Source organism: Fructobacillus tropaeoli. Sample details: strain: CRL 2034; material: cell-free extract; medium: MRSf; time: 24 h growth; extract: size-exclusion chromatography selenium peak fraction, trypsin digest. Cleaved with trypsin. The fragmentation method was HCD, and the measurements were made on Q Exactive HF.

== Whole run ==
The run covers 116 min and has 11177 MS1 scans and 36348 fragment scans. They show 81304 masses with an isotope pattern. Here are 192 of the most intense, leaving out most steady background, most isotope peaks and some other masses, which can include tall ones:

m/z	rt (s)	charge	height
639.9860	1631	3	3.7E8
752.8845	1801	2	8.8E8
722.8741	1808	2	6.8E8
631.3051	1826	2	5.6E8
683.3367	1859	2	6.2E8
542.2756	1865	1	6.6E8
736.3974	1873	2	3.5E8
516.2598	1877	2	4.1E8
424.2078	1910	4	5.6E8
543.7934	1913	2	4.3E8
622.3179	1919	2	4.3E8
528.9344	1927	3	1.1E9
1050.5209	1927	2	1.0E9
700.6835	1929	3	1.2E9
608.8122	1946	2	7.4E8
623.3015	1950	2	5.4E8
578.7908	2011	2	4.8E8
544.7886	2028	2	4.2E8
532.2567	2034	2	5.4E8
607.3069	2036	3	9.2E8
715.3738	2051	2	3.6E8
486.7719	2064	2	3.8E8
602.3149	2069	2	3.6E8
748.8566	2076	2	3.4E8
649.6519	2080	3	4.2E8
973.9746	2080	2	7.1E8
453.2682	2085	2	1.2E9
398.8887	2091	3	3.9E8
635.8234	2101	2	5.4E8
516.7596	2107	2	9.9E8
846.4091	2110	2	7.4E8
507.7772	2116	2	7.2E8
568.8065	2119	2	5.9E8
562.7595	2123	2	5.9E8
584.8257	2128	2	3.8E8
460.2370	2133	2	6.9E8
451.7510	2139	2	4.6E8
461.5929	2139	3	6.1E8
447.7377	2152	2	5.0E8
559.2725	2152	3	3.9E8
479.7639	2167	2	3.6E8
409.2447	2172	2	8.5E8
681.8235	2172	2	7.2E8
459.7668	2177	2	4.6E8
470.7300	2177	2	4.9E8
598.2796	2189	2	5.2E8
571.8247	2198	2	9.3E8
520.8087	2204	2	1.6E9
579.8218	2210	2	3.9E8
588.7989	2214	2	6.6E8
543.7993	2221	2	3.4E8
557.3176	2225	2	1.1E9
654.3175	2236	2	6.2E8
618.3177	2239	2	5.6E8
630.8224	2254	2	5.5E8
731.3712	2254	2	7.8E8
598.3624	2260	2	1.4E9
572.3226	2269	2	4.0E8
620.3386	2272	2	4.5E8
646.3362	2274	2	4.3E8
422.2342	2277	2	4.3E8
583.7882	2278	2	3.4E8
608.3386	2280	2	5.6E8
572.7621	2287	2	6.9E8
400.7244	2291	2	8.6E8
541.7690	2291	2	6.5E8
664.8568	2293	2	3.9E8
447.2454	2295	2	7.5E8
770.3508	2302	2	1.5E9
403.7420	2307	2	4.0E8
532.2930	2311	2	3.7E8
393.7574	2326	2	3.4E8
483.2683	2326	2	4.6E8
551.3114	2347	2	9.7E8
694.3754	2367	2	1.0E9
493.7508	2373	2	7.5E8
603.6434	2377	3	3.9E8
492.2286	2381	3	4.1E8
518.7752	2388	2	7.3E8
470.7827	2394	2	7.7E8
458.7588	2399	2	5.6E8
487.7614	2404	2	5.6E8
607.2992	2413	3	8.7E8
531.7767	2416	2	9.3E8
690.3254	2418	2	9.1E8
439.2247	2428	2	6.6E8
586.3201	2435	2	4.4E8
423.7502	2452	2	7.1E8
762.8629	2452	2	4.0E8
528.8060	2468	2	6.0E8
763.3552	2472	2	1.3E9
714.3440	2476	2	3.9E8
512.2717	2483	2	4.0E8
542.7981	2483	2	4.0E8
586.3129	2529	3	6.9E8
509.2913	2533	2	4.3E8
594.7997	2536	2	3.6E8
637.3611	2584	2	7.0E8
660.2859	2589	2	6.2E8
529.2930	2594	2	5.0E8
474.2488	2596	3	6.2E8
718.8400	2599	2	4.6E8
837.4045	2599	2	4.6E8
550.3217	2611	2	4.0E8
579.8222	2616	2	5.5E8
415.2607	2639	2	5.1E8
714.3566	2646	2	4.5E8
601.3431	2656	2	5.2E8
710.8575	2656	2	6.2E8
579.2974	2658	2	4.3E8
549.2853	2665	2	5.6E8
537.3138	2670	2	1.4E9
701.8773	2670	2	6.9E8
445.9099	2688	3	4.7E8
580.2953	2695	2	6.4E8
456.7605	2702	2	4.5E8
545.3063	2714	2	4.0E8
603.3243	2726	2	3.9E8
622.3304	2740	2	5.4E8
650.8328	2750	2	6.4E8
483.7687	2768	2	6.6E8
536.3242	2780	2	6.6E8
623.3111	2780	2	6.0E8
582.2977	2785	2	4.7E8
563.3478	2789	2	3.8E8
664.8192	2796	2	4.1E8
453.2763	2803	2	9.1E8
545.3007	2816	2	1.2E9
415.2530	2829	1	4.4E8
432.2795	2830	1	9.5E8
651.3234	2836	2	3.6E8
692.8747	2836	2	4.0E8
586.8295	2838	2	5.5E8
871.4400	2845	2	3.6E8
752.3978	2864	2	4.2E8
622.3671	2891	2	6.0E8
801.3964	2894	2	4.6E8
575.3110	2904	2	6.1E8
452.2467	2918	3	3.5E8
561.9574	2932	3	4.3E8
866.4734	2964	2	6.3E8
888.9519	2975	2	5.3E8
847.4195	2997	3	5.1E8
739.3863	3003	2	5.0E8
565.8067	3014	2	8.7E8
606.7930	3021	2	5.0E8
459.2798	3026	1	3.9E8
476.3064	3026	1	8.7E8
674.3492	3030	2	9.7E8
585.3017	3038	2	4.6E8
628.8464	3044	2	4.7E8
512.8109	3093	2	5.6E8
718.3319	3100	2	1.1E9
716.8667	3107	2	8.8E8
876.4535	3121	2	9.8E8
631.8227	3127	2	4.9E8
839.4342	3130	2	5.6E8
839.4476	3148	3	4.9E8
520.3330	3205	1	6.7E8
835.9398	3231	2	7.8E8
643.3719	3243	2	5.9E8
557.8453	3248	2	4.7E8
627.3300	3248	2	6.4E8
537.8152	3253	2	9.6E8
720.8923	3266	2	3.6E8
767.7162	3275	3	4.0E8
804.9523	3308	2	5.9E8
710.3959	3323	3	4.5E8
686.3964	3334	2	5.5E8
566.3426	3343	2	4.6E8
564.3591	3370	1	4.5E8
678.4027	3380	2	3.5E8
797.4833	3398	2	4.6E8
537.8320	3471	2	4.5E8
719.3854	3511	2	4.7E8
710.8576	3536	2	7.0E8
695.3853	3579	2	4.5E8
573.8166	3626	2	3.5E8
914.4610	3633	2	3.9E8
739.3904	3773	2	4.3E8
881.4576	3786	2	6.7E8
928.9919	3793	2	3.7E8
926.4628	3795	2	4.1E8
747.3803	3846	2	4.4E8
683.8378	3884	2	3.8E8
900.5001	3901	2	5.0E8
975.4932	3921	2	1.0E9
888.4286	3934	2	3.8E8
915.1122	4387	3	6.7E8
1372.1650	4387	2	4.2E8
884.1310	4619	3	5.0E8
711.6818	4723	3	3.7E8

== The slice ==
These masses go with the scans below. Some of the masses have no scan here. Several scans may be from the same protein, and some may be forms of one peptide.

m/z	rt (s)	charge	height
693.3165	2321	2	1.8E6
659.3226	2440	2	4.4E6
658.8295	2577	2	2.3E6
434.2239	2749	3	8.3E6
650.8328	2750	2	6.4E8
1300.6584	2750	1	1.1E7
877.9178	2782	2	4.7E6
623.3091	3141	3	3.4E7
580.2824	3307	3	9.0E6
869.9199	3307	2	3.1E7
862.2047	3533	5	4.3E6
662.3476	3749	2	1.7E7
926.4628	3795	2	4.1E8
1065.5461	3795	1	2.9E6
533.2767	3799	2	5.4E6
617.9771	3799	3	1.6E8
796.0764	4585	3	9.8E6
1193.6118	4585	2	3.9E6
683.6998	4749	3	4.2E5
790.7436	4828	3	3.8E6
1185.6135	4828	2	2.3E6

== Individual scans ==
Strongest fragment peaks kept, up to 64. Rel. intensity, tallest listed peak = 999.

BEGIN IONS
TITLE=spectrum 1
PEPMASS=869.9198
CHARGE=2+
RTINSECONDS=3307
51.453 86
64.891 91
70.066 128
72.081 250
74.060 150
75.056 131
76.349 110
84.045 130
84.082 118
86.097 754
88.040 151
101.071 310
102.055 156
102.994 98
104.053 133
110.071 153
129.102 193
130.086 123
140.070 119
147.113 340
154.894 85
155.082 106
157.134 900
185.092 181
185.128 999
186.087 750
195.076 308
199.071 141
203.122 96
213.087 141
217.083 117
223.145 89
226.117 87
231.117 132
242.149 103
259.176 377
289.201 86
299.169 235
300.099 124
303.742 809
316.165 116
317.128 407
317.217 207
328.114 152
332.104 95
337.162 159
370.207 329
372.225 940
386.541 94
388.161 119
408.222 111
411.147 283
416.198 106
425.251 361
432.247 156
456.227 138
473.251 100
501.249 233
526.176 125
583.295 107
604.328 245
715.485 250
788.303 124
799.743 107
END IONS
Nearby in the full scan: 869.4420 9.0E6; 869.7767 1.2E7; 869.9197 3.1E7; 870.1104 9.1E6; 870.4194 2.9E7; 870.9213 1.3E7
Annotated peaks: 72.081 -> imm. V | 74.060 -> imm. T | 84.045 -> imm. E-H2O | 84.082 -> imm. K-NH3 | 86.097 -> imm. L/I | 88.040 -> imm. D | 101.071 -> imm. Q | 102.055 -> imm. E | 104.053 -> imm. M | 129.102 -> y1-H2O | 130.086 -> y1-NH3 | 147.113 -> y1 | 157.134 -> a2 | 185.128 -> b2 | 242.149 -> b3 | 299.169 -> internal LGQ | 317.128 -> internal GQM | 317.217 -> y3 | 370.207 -> b4 | 416.198 -> internal GQMV | 432.247 -> y4 | 473.251 -> a5 | 501.249 -> b5 | 583.295 -> b6-NH3 | 604.328 -> y6
Candidate peptides:
* ALGQMVSGFEDTADGIK | very strong
Protein: Or a related oxidoreductase (FadH2) (R53137_KAKDMLNK_00078, A0ABN9YIA0)

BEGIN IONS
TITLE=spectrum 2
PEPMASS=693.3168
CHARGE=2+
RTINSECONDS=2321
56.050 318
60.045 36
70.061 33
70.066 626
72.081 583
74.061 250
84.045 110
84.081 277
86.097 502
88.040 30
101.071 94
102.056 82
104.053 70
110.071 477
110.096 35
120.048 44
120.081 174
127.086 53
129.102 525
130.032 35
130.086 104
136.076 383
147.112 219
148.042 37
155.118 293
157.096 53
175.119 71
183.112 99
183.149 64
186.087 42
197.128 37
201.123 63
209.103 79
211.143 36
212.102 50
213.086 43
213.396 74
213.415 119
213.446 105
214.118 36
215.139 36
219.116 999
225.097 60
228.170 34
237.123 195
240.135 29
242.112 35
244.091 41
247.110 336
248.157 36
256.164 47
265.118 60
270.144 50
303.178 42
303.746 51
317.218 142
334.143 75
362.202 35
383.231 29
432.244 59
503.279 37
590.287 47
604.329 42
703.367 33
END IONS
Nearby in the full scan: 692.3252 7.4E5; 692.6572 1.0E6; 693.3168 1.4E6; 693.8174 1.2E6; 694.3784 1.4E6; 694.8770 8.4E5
Compared with scan 1, this peptide measures about 353.21 Da lighter. Recurring here: scan 1's y1, y3, y4 and y6.
Annotated peaks: 60.045 -> imm. S | 72.081 -> imm. V | 74.061 -> imm. T | 84.045 -> imm. E-H2O | 84.081 -> imm. K-NH3 | 86.097 -> imm. L/I | 88.040 -> imm. D | 102.056 -> imm. E | 104.053 -> imm. M | 120.048 -> a1 | 120.081 -> imm. F | 129.102 -> y1-H2O | 130.086 -> y1-NH3 | 147.112 -> y1 | 183.112 -> b2-CH4SO | 219.116 -> a2 | 244.091 -> internal ADG | 247.110 -> b2 | 270.144 -> b3-CH4SO | 317.218 -> y3 | 334.143 -> b3 | 432.244 -> y4 | 503.279 -> y5 | 604.329 -> y6
Candidate peptides:
* M(+15.99)VSGFEDTADGIK | moderate
Protein: Or a related oxidoreductase (FadH2) (R53137_KAKDMLNK_00078, A0ABN9YIA0), if the peptide is right

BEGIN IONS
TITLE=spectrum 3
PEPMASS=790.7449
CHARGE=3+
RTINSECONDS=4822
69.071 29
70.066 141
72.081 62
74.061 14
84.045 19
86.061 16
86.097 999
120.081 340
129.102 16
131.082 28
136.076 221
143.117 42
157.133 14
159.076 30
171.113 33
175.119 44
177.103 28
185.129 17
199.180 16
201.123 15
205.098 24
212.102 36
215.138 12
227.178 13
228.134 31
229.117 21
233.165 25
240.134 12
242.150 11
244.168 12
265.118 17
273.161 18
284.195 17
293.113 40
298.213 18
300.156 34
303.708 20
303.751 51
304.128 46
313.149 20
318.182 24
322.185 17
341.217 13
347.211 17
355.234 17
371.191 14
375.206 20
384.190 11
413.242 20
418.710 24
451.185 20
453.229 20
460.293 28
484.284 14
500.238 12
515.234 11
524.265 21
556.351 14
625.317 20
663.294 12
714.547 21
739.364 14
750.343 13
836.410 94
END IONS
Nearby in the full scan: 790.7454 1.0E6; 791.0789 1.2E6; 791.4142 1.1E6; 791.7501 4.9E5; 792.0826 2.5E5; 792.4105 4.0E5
Annotated peaks: 70.066 -> imm. P | 74.061 -> imm. T | 84.045 -> imm. E-H2O | 86.097 -> imm. L/I | 120.081 -> imm. F | 131.082 -> a2 | 136.076 -> imm. Y | 143.117 -> internal LG-CO | 157.133 -> internal IA-CO | 159.076 -> b2 | 171.113 -> internal LG | 175.119 -> y1 | 177.103 -> internal GF-CO | 185.129 -> internal IA | 199.180 -> internal IL-CO | 201.123 -> internal DI-CO | 205.098 -> internal GF | 212.102 -> internal PN | 227.178 -> internal IL | 228.134 -> internal GIG | 229.117 -> internal DI | 265.118 -> internal TY | 284.195 -> internal ILG | 293.113 -> internal YE | 298.213 -> internal IAI | 300.156 -> internal ADI | 304.128 -> b3-H2O | 313.149 -> internal PNT | 318.182 -> internal IGF | 322.185 -> y2 | 341.217 -> internal LGIG | 355.234 -> internal AILG | 371.191 -> internal ADIA | 375.206 -> internal GIGF | 384.190 -> internal PNTA | 413.242 -> internal DIAI | 418.710 -> y7 2+ | 451.185 -> b4 | 453.229 -> y3 | 515.234 -> internal PNTAM | 524.265 -> y4 | 625.317 -> y5 | 739.364 -> y6 | 750.343 -> b7 | 836.410 -> y7
Candidate peptides:
* GTYEADIAILGIGFLPNTAMFR | strong
Protein: Or a related oxidoreductase (FadH2) (R53137_KAKDMLNK_00078, A0ABN9YIA0)

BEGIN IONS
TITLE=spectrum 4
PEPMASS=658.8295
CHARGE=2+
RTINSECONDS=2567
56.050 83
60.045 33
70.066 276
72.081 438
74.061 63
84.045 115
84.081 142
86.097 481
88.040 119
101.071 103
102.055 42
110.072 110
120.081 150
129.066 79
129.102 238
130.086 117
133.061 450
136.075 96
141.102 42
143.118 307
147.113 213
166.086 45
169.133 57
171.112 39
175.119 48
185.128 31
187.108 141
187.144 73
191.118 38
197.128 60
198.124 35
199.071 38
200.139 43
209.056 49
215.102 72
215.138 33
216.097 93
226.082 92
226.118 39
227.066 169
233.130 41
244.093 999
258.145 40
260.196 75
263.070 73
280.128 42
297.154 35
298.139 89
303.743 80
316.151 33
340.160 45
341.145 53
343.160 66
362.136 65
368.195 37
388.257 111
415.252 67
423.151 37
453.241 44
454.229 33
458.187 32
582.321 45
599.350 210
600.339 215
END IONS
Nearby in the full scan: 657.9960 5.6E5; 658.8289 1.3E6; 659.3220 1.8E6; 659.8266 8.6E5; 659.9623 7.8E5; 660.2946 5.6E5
Annotated peaks: 70.066 -> imm. P | 72.081 -> imm. V | 84.045 -> imm. Q-NH3 | 84.081 -> imm. K-NH3 | 86.097 -> imm. L/I | 88.040 -> a1 | 101.071 -> imm. Q | 129.066 -> internal GA | 129.102 -> y1-H2O | 130.086 -> y1-NH3 | 147.113 -> y1 | 185.128 -> internal AI | 187.108 -> internal VD-CO | 215.102 -> internal VD | 216.097 -> a2 | 226.082 -> b2-H2O | 227.066 -> b2-NH3 | 244.093 -> b2 | 260.196 -> y2 | 263.070 -> internal DM(+15.99) | 340.160 -> internal PNGA | 343.160 -> b3 | 362.136 -> internal VDM(+15.99) | 388.257 -> y4 | 453.241 -> internal PNGAI | 458.187 -> b4 | 582.321 -> y6-NH3 | 599.350 -> y6
Candidate peptides:
* DQVDM(+15.99)LPNGAIK | very strong
Protein: Or a related oxidoreductase (FadH2) (R53137_KAKDMLNK_00078, A0ABN9YIA0)

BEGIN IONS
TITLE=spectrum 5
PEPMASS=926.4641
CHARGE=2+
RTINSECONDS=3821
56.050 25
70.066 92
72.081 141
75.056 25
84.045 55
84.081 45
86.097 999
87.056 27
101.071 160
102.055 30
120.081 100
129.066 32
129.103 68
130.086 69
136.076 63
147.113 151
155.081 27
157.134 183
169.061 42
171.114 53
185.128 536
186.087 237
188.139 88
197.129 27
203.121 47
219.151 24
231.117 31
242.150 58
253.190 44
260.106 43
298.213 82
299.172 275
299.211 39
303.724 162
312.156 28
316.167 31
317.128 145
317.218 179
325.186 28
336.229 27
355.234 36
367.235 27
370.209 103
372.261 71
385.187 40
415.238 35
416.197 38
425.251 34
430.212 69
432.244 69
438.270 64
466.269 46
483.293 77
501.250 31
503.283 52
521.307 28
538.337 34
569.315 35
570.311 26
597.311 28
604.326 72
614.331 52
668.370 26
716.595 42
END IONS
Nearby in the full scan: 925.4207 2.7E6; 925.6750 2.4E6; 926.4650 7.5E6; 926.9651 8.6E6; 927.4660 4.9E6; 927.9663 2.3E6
Against scan 1, this peptide measures about 113.09 Da heavier. Shared peaks include that scan's y1, y3, y4 and y6. Moved by the same mass: scan 1's b2 to 298.213 (b3 here), b3 to 355.234 (b4 here), b4 to 483.293 (b5 here), b5 to 614.331 (b6 here).
Annotated peaks: 72.081 -> imm. V | 84.045 -> imm. E-H2O | 84.081 -> imm. K-NH3 | 86.097 -> imm. L/I | 101.071 -> imm. Q | 102.055 -> imm. E | 120.081 -> imm. F | 129.103 -> y1-H2O | 130.086 -> y1-NH3 | 147.113 -> y1 | 157.134 -> a2 | 171.114 -> internal LG | 185.128 -> b2 | 186.087 -> internal GQ | 203.121 -> internal MV-CO | 231.117 -> internal MV | 242.150 -> internal ALG | 260.106 -> internal QM | 298.213 -> b3 | 299.172 -> internal LGQ | 317.128 -> internal GQM | 317.218 -> y3 | 355.234 -> b4 | 370.209 -> internal ALGQ | 416.197 -> internal GQMV | 430.212 -> internal LGQM | 432.244 -> y4 | 466.269 -> b5-NH3 | 483.293 -> b5 | 503.283 -> y5 | 597.311 -> b6-NH3 | 604.326 -> y6 | 614.331 -> b6
Candidate peptides:
* LALGQMVSGFEDTADGIK | very strong
Protein: Or a related oxidoreductase (FadH2) (R53137_KAKDMLNK_00078, A0ABN9YIA0)

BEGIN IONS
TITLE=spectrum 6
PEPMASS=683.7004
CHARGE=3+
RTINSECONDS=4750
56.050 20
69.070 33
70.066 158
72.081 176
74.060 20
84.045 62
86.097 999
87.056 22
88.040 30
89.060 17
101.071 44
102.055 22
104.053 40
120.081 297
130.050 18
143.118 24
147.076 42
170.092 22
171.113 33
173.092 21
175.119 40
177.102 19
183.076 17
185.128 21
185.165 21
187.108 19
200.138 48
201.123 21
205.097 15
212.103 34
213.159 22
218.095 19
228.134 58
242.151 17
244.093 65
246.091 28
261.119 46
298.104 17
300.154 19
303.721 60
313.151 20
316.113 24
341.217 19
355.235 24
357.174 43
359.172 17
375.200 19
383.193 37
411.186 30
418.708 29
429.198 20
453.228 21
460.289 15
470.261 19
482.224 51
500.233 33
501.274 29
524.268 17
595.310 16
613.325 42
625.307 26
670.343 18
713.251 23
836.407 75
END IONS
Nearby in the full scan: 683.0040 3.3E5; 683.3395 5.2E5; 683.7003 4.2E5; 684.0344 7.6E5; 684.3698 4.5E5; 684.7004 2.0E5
Against scan 3, the neutral mass is about 321.13 Da lighter. Recurring here: scan 3's y1, y3, y4, y5, y7 and y7 2+. Moved by the same mass: scan 3's b7 to 429.198 (b4 here).
Annotated peaks: 70.066 -> imm. P | 74.060 -> imm. T | 84.045 -> imm. E-H2O | 86.097 -> imm. L/I | 87.056 -> imm. N | 88.040 -> imm. D | 102.055 -> a1 | 104.053 -> imm. M | 120.081 -> imm. F | 143.118 -> internal LG-CO | 171.113 -> internal LG | 173.092 -> a2 | 175.119 -> y1 | 177.102 -> internal GF-CO | 183.076 -> b2-H2O | 185.128 -> internal IA | 205.097 -> internal GF | 212.103 -> internal PN | 228.134 -> internal GIG | 298.104 -> b3-H2O | 300.154 -> internal ADI | 313.151 -> internal PNT | 316.113 -> b3 | 341.217 -> internal LGIG | 355.235 -> internal AILG | 375.200 -> internal GIGF | 411.186 -> b4-H2O | 418.708 -> y7 2+ | 429.198 -> b4 | 453.228 -> y3 | 482.224 -> b5-H2O | 500.233 -> b5 | 524.268 -> y4 | 595.310 -> b6-H2O | 613.325 -> b6 | 625.307 -> y5 | 836.407 -> y7
Candidate peptides:
* EADIAILGIGFLPNTAMFR | very strong
Protein: Or a related oxidoreductase (FadH2) (R53137_KAKDMLNK_00078, A0ABN9YIA0)

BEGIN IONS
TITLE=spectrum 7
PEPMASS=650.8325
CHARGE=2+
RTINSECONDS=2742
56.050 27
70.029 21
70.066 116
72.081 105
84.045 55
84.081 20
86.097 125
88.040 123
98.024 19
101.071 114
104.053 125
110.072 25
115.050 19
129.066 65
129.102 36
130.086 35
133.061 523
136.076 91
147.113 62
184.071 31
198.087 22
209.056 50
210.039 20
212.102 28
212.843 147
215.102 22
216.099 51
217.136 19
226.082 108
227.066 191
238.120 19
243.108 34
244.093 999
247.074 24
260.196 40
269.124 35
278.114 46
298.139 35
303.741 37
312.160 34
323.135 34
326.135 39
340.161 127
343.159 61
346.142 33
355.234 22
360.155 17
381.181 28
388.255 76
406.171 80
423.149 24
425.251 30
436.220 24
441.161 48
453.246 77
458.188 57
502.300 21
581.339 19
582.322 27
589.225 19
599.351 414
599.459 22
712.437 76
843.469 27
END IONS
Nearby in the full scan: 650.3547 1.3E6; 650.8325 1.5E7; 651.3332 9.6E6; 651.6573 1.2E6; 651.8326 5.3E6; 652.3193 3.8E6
Compared with scan 4, the neutral mass is about 15.99 Da lighter. Shared peaks include that scan's b2, b3, b4, y1, y2, y4 and y6.
Annotated peaks: 70.066 -> imm. P | 72.081 -> imm. V | 84.045 -> imm. Q-NH3 | 84.081 -> imm. K-NH3 | 86.097 -> imm. L/I | 88.040 -> a1 | 101.071 -> imm. Q | 104.053 -> imm. M | 129.066 -> internal GA | 129.102 -> y1-H2O | 130.086 -> y1-NH3 | 147.113 -> y1 | 212.102 -> internal PN | 215.102 -> internal VD | 216.099 -> a2 | 226.082 -> b2-H2O | 227.066 -> b2-NH3 | 243.108 -> internal NGA | 244.093 -> b2 | 247.074 -> internal DM | 260.196 -> y2 | 269.124 -> internal PNG | 326.135 -> b3-NH3 | 340.161 -> internal PNGA | 343.159 -> b3 | 346.142 -> internal VDM | 388.255 -> y4 | 441.161 -> b4-NH3 | 453.246 -> internal PNGAI | 458.188 -> b4 | 502.300 -> y5 | 582.322 -> y6-NH3 | 589.225 -> b5 | 599.351 -> y6 | 712.437 -> y7 | 843.469 -> y8
Candidate peptides:
* DQVDMLPNGAIK | very strong
Protein: Or a related oxidoreductase (FadH2) (R53137_KAKDMLNK_00078, A0ABN9YIA0)

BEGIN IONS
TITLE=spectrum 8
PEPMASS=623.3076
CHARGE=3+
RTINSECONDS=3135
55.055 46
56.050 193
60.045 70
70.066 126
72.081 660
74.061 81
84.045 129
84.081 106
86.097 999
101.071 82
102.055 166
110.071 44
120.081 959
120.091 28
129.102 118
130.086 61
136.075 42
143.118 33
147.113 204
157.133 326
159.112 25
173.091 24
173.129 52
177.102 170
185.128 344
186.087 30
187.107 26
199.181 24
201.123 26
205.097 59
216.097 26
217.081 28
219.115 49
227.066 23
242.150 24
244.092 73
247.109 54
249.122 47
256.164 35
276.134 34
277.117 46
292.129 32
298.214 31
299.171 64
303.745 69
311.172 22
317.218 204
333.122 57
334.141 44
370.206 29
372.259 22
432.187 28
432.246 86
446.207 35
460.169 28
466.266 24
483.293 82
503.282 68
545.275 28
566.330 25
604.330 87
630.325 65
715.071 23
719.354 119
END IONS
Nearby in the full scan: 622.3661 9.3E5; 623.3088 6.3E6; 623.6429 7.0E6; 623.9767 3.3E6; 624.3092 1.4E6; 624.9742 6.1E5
Relative to scan 5, the neutral mass is about 15.99 Da heavier. The peaks in common include that scan's b2, b3, b5, y1, y3, y4, y5 and y6. Shifted by that mass: scan 5's b6 to 630.325.
Annotated peaks: 60.045 -> imm. S | 72.081 -> imm. V | 74.061 -> y1 2+ | 84.045 -> imm. E-H2O | 84.081 -> imm. K-NH3 | 86.097 -> imm. L/I | 101.071 -> imm. Q | 102.055 -> imm. E | 120.081 -> imm. F | 129.102 -> y1-H2O | 130.086 -> y1-NH3 | 147.113 -> y1 | 157.133 -> a2 | 159.112 -> y3 2+ | 173.091 -> internal TA | 177.102 -> internal GF-CO | 185.128 -> b2 | 186.087 -> internal GQ | 187.107 -> internal VS | 205.097 -> internal GF | 217.081 -> internal DT | 219.115 -> internal M(+15.99)V-CO | 242.150 -> internal ALG | 244.092 -> internal ADG | 247.109 -> internal M(+15.99)V | 249.122 -> internal FE-CO | 277.117 -> internal FE | 292.129 -> internal SGF | 298.214 -> b3 | 299.171 -> internal LGQ | 317.218 -> y3 | 333.122 -> internal GQM(+15.99) | 334.141 -> internal M(+15.99)VS | 370.206 -> internal ALGQ | 432.246 -> y4 | 446.207 -> internal LGQM(+15.99) | 466.266 -> b5-NH3 | 483.293 -> b5 | 503.282 -> y5 | 566.330 -> b6-CH4SO | 604.330 -> y6 | 630.325 -> b6 | 719.354 -> y7
Candidate peptides:
* LALGQM(+15.99)VSGFEDTADGIK | very strong
Protein: Or a related oxidoreductase (FadH2) (R53137_KAKDMLNK_00078, A0ABN9YIA0)

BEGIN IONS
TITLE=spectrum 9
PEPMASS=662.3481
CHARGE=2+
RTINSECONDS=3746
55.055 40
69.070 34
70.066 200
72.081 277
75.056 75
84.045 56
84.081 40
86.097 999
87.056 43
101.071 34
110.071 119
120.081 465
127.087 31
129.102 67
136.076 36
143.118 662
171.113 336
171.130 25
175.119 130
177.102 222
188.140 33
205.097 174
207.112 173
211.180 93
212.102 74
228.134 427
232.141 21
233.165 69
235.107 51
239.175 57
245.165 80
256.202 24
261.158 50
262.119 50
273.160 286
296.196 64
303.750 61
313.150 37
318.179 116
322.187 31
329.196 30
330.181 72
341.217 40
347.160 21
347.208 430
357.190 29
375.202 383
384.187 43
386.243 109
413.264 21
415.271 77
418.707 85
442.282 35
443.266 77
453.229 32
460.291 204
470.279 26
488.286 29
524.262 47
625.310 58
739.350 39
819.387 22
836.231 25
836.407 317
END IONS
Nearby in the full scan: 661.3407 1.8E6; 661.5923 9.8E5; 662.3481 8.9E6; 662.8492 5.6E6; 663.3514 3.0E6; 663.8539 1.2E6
Compared with scan 6, the neutral mass is about 725.40 Da lighter. Shared peaks include scan 6's y1, y3, y4, y5, y7 and y7 2+.
Annotated peaks: 70.066 -> imm. P | 86.097 -> imm. L/I | 87.056 -> imm. N | 120.081 -> imm. F | 143.118 -> a2 | 171.113 -> b2 | 175.119 -> y1 | 177.102 -> internal GF-CO | 205.097 -> internal GF | 212.102 -> internal PN | 228.134 -> b3 | 233.165 -> internal FL-CO | 261.158 -> internal FL | 313.150 -> internal PNT | 318.179 -> internal IGF | 322.187 -> y2 | 347.208 -> a4 | 357.190 -> b4-H2O | 375.202 -> b4 | 384.187 -> internal PNTA | 418.707 -> y7 2+ | 453.229 -> y3 | 460.291 -> a5 | 470.279 -> b5-H2O | 488.286 -> b5 | 524.262 -> y4 | 625.310 -> y5 | 739.350 -> y6 | 819.387 -> y7-NH3 | 836.407 -> y7
Candidate peptides:
* GIGFLPNTAMFR | very strong
Protein: Or a related oxidoreductase (FadH2) (R53137_KAKDMLNK_00078, A0ABN9YIA0)

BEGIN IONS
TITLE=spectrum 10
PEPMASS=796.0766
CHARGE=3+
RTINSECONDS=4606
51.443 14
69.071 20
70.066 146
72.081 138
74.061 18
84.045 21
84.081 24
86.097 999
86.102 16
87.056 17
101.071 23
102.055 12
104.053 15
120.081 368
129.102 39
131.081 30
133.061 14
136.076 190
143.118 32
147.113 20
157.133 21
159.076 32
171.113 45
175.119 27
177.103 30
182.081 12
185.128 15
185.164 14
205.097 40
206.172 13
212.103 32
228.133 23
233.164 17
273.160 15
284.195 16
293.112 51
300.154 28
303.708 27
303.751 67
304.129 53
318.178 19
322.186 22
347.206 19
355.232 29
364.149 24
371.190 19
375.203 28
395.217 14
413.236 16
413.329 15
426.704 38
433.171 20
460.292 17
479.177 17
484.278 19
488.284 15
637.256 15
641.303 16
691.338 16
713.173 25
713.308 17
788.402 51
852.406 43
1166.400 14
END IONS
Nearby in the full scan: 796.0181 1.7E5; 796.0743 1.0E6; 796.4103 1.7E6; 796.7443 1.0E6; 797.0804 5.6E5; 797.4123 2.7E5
Against scan 3, the neutral mass is about 16.00 Da heavier. Shared peaks include scan 3's b2, y1 and y2. Shifted by that mass, divided by the ion's charge: scan 3's y5 to 641.303, y7 to 852.406, y7 2+ to 426.704.
Annotated peaks: 70.066 -> imm. P | 74.061 -> imm. T | 84.045 -> imm. E-H2O | 86.097 -> imm. L/I | 87.056 -> imm. N | 102.055 -> imm. E | 104.053 -> imm. M | 120.081 -> imm. F | 131.081 -> a2 | 136.076 -> imm. Y | 143.118 -> internal LG-CO | 157.133 -> internal IA-CO | 159.076 -> b2 | 171.113 -> internal LG | 175.119 -> y1 | 177.103 -> internal GF-CO | 185.128 -> internal IA | 205.097 -> internal GF | 212.103 -> internal PN | 228.133 -> internal GIG | 284.195 -> internal ILG | 293.112 -> internal YE | 300.154 -> internal ADI | 304.129 -> b3-H2O | 322.186 -> y2 | 355.232 -> internal AILG | 364.149 -> internal YEA | 371.190 -> internal ADIA | 375.203 -> internal GIGF | 413.236 -> internal DIAI | 426.704 -> y7 2+ | 433.171 -> b4-H2O | 479.177 -> internal YEAD | 637.256 -> b6 | 641.303 -> y5 | 788.402 -> y7-CH4SO | 852.406 -> y7
Candidate peptides:
* GTYEADIAILGIGFLPNTAM(+15.99)FR | strong
Protein: Or a related oxidoreductase (FadH2) (R53137_KAKDMLNK_00078, A0ABN9YIA0)

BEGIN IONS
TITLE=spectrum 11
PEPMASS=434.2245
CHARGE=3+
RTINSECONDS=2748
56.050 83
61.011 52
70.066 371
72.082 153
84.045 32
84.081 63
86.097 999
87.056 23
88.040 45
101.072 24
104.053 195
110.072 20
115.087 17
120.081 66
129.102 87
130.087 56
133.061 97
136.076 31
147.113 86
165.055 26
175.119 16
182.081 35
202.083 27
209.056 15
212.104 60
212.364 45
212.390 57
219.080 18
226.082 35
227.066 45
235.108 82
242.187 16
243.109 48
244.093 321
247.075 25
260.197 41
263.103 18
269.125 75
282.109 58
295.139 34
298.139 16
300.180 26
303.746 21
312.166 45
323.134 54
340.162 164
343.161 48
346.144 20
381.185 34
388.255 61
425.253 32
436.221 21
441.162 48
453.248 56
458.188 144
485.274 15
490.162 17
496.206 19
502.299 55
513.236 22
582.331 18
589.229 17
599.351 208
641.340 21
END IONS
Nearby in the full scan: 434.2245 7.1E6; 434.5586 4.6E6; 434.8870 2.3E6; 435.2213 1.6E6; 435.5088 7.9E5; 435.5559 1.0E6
The same neutral mass as scan 7, at another charge and at about the same time. Shared peaks include scan 7's b3, b4, b5, y1, y2, y4, y5 and y6.
Annotated peaks: 70.066 -> imm. P | 72.082 -> imm. V | 84.045 -> imm. Q-NH3 | 84.081 -> imm. K-NH3 | 86.097 -> imm. L/I | 87.056 -> imm. N | 88.040 -> a1 | 101.072 -> imm. Q | 104.053 -> imm. M | 129.102 -> y1-H2O | 130.087 -> y1-NH3 | 147.113 -> y1 | 212.104 -> internal PN | 219.080 -> internal DM-CO | 226.082 -> b2-H2O | 227.066 -> b2-NH3 | 242.187 -> y2-H2O | 243.109 -> internal NGA | 244.093 -> b2 | 247.075 -> internal DM | 260.197 -> y2 | 269.125 -> internal PNG | 300.180 -> y6 2+ | 340.162 -> internal PNGA | 343.161 -> b3 | 346.144 -> internal VDM | 388.255 -> y4 | 441.162 -> b4-NH3 | 453.248 -> internal PNGAI | 458.188 -> b4 | 485.274 -> y5-NH3 | 502.299 -> y5 | 582.331 -> y6-NH3 | 589.229 -> b5 | 599.351 -> y6
Candidate peptides:
* DQVDMLPNGAIK | very strong
Protein: Or a related oxidoreductase (FadH2) (R53137_KAKDMLNK_00078, A0ABN9YIA0)

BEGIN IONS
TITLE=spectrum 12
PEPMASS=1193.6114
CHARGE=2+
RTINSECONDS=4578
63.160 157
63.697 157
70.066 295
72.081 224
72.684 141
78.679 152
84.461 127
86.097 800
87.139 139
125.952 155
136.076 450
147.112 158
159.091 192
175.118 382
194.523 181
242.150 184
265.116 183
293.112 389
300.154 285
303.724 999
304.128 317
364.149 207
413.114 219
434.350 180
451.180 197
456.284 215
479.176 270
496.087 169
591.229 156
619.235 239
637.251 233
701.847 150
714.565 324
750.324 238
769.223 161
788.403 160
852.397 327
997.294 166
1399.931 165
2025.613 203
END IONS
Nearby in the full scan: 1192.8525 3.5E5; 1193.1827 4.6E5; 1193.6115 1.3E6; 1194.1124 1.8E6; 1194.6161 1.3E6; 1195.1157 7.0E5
The same neutral mass as scan 10, in a different charge state and at about the same time. The peaks in common include scan 10's b6, y1 and y7.
Annotated peaks: 70.066 -> imm. P | 86.097 -> imm. L/I | 136.076 -> imm. Y | 175.118 -> y1 | 300.154 -> internal ADI | 304.128 -> b3-H2O | 364.149 -> internal YEA | 451.180 -> b4 | 479.176 -> internal YEAD | 619.235 -> b6-H2O | 637.251 -> b6 | 750.324 -> b7 | 788.403 -> y7-CH4SO | 852.397 -> y7
Candidate peptides:
* GTYEADIAILGIGFLPNTAM(+15.99)FR | weak
Protein: Or a related oxidoreductase (FadH2) (R53137_KAKDMLNK_00078, A0ABN9YIA0), if the peptide is right

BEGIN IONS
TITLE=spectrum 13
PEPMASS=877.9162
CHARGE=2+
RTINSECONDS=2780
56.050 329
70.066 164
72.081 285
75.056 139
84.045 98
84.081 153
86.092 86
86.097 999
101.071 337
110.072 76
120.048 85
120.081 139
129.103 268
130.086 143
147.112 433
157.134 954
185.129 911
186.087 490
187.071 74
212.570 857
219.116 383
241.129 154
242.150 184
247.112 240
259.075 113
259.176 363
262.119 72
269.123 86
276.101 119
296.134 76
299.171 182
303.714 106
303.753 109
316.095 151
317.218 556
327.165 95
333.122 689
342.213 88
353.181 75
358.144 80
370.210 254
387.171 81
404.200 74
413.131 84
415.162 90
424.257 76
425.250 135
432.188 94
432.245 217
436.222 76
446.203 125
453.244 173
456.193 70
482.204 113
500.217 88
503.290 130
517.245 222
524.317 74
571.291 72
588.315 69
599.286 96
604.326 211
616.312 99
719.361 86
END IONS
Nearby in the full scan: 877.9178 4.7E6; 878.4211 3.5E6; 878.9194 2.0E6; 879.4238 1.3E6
Compared with scan 1, the neutral mass is about 15.99 Da heavier. Recurring here: scan 1's b2, b3, b4, y1, y3, y4 and y6. Moved by the same mass: scan 1's b5 to 517.245.
Annotated peaks: 72.081 -> imm. V | 84.045 -> imm. E-H2O | 84.081 -> imm. K-NH3 | 86.097 -> imm. L/I | 101.071 -> imm. Q | 120.081 -> imm. F | 129.103 -> y1-H2O | 130.086 -> y1-NH3 | 147.112 -> y1 | 157.134 -> a2 | 185.129 -> b2 | 186.087 -> internal GQ | 187.071 -> internal AD | 219.116 -> internal M(+15.99)V-CO | 242.150 -> b3 | 247.112 -> internal M(+15.99)V | 276.101 -> internal QM(+15.99) | 299.171 -> internal LGQ | 317.218 -> y3 | 333.122 -> internal GQM(+15.99) | 342.213 -> a4 | 353.181 -> b4-NH3 | 370.210 -> b4 | 432.188 -> internal GQM(+15.99)V | 432.245 -> y4 | 453.244 -> b5-CH4SO | 500.217 -> b5-NH3 | 517.245 -> b5 | 588.315 -> a6 | 599.286 -> b6-NH3 | 604.326 -> y6 | 616.312 -> b6 | 719.361 -> y7
Candidate peptides:
* ALGQM(+15.99)VSGFEDTADGIK | very strong
Protein: Or a related oxidoreductase (FadH2) (R53137_KAKDMLNK_00078, A0ABN9YIA0)

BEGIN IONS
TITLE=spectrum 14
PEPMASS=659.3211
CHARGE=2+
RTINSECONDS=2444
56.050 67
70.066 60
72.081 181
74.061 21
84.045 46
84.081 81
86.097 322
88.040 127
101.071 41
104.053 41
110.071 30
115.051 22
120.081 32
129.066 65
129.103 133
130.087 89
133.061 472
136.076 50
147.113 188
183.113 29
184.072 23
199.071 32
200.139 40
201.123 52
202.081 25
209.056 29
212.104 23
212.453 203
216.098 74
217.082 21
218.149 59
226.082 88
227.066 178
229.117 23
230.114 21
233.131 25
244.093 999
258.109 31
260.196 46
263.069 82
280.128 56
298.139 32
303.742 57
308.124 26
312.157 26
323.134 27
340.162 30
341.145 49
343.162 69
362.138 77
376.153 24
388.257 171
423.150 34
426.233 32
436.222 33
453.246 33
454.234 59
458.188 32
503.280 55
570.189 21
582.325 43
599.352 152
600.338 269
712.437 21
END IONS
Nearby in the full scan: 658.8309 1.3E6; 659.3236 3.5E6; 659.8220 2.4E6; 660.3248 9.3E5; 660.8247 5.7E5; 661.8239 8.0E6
Compared with scan 4, the neutral mass is about 0.98 Da heavier. The peaks in common include scan 4's b2, b3, b4, y1, y2 and y4. Shifted by that mass: scan 4's y6 to 600.338.
Annotated peaks: 70.066 -> imm. P | 72.081 -> imm. V | 84.045 -> imm. Q-NH3 | 84.081 -> imm. K-NH3 | 86.097 -> imm. L/I | 88.040 -> a1 | 101.071 -> imm. Q | 104.053 -> imm. M | 129.066 -> internal GA | 129.103 -> y1-H2O | 130.087 -> y1-NH3 | 147.113 -> y1 | 216.098 -> a2 | 226.082 -> b2-H2O | 227.066 -> b2-NH3 | 244.093 -> b2 | 260.196 -> y2 | 263.069 -> internal DM(+15.99) | 341.145 -> internal PN(+0.98)GA | 343.162 -> b3 | 362.138 -> internal VDM(+15.99) | 376.153 -> internal DM(+15.99)L | 388.257 -> y4 | 458.188 -> b4 | 503.280 -> y5 | 600.338 -> y6
Candidate peptides:
* DQVDM(+15.99)LPN(+0.98)GAIK | very strong
Protein: Or a related oxidoreductase (FadH2) (R53137_KAKDMLNK_00078, A0ABN9YIA0)

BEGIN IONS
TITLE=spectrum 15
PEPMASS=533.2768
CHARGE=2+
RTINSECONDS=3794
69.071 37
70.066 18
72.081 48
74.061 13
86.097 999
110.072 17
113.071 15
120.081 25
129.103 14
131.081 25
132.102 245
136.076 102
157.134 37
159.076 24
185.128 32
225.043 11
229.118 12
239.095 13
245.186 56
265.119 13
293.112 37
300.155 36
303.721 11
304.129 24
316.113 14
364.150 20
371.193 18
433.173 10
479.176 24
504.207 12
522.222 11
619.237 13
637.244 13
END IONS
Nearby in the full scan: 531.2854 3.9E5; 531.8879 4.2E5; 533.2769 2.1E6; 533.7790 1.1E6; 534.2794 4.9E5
Annotated peaks: 74.061 -> imm. T | 86.097 -> imm. L/I | 131.081 -> a2 | 132.102 -> y1 | 136.076 -> imm. Y | 157.134 -> internal IA-CO | 159.076 -> b2 | 185.128 -> internal IA | 229.118 -> internal DI | 245.186 -> y2 | 265.119 -> internal TY | 293.112 -> internal YE | 300.155 -> internal ADI | 304.129 -> b3-H2O | 316.113 -> internal EAD | 364.150 -> internal YEA | 371.193 -> internal ADIA | 433.173 -> b4-H2O | 479.176 -> internal YEAD | 504.207 -> b5-H2O | 522.222 -> b5 | 619.237 -> b6-H2O | 637.244 -> b6
Candidate peptides:
* GTYEADIAIL | very strong
Protein: Or a related oxidoreductase (FadH2) (R53137_KAKDMLNK_00078, A0ABN9YIA0)

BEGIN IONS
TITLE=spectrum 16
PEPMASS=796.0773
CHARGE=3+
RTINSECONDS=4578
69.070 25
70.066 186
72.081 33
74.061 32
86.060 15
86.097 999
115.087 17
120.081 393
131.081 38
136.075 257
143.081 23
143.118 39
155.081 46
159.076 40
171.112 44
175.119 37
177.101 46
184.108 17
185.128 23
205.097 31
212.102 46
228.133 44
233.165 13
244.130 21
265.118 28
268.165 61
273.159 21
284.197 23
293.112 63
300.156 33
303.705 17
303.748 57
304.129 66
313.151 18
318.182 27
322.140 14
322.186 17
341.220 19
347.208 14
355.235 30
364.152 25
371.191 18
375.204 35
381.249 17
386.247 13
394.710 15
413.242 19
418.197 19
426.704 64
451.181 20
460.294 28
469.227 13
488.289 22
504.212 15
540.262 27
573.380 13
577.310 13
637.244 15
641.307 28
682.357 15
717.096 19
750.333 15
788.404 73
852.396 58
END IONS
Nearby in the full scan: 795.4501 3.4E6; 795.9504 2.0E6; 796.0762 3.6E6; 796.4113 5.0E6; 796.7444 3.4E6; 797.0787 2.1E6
The same precursor as scan 10 and at about the same time. The peaks in common include that scan's b2, b6, y1, y2, y5, y7 and y7 2+.
Annotated peaks: 70.066 -> imm. P | 74.061 -> imm. T | 86.097 -> imm. L/I | 120.081 -> imm. F | 131.081 -> a2 | 136.075 -> imm. Y | 143.118 -> internal LG-CO | 159.076 -> b2 | 171.112 -> internal LG | 175.119 -> y1 | 177.101 -> internal GF-CO | 184.108 -> internal PN-CO | 185.128 -> internal IA | 205.097 -> internal GF | 212.102 -> internal PN | 228.133 -> internal GIG | 265.118 -> internal TY | 284.197 -> internal ILG | 293.112 -> internal YE | 300.156 -> internal ADI | 304.129 -> b3-H2O | 313.151 -> internal PNT | 318.182 -> internal IGF | 322.140 -> b3 | 322.186 -> y2 | 341.220 -> internal LGIG | 355.235 -> internal AILG | 364.152 -> internal YEA | 371.191 -> internal ADIA | 375.204 -> internal GIGF | 413.242 -> internal DIAI | 418.197 -> y7-NH3 2+ | 426.704 -> y7 2+ | 451.181 -> b4 | 469.227 -> y3 | 504.212 -> b5-H2O | 540.262 -> y4 | 577.310 -> y5-CH4SO | 637.244 -> b6 | 641.307 -> y5 | 750.333 -> b7 | 788.404 -> y7-CH4SO | 852.396 -> y7
Candidate peptides:
* GTYEADIAILGIGFLPNTAM(+15.99)FR | very strong
Protein: Or a related oxidoreductase (FadH2) (R53137_KAKDMLNK_00078, A0ABN9YIA0)

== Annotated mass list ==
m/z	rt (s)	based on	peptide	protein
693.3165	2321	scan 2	M(+15.99)VSGFEDTADGIK (uncertain)	Or a related oxidoreductase (FadH2) (A0ABN9YIA0), if the peptide is right
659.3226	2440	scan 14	DQVDM(+15.99)LPN(+0.98)GAIK	Or a related oxidoreductase (FadH2) (A0ABN9YIA0)
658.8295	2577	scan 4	DQVDM(+15.99)LPNGAIK	Or a related oxidoreductase (FadH2) (A0ABN9YIA0)
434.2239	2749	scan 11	DQVDMLPNGAIK	Or a related oxidoreductase (FadH2) (A0ABN9YIA0)
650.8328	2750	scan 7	DQVDMLPNGAIK	Or a related oxidoreductase (FadH2) (A0ABN9YIA0)
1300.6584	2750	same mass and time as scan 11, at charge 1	DQVDMLPNGAIK	Or a related oxidoreductase (FadH2) (A0ABN9YIA0)
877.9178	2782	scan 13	ALGQM(+15.99)VSGFEDTADGIK	Or a related oxidoreductase (FadH2) (A0ABN9YIA0)
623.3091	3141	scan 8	LALGQM(+15.99)VSGFEDTADGIK	Or a related oxidoreductase (FadH2) (A0ABN9YIA0)
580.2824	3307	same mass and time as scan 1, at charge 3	ALGQMVSGFEDTADGIK	Or a related oxidoreductase (FadH2) (A0ABN9YIA0)
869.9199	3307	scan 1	ALGQMVSGFEDTADGIK	Or a related oxidoreductase (FadH2) (A0ABN9YIA0)
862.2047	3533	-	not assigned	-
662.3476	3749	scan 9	GIGFLPNTAMFR	Or a related oxidoreductase (FadH2) (A0ABN9YIA0)
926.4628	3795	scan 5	LALGQMVSGFEDTADGIK	Or a related oxidoreductase (FadH2) (A0ABN9YIA0)
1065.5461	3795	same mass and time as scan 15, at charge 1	GTYEADIAIL	Or a related oxidoreductase (FadH2) (A0ABN9YIA0)
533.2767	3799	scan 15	GTYEADIAIL	Or a related oxidoreductase (FadH2) (A0ABN9YIA0)
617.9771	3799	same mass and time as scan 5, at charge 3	LALGQMVSGFEDTADGIK	Or a related oxidoreductase (FadH2) (A0ABN9YIA0)
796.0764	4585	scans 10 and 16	GTYEADIAILGIGFLPNTAM(+15.99)FR	Or a related oxidoreductase (FadH2) (A0ABN9YIA0)
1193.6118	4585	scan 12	GTYEADIAILGIGFLPNTAM(+15.99)FR (uncertain)	Or a related oxidoreductase (FadH2) (A0ABN9YIA0), if the peptide is right
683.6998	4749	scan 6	EADIAILGIGFLPNTAMFR	Or a related oxidoreductase (FadH2) (A0ABN9YIA0)
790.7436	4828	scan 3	GTYEADIAILGIGFLPNTAMFR	Or a related oxidoreductase (FadH2) (A0ABN9YIA0)
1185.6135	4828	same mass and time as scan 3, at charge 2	GTYEADIAILGIGFLPNTAMFR	Or a related oxidoreductase (FadH2) (A0ABN9YIA0)

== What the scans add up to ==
- Scans 1, 3, 4, 5, 6, 7, 8, 9, 10, 11, 13, 14, 15 and 16: 7 peptides of Or a related oxidoreductase (FadH2) (R53137_KAKDMLNK_00078, A0ABN9YIA0). These scans cover residues 206-223 and 229-262 of its 446 residues. Scans 2 and 12 may belong here too.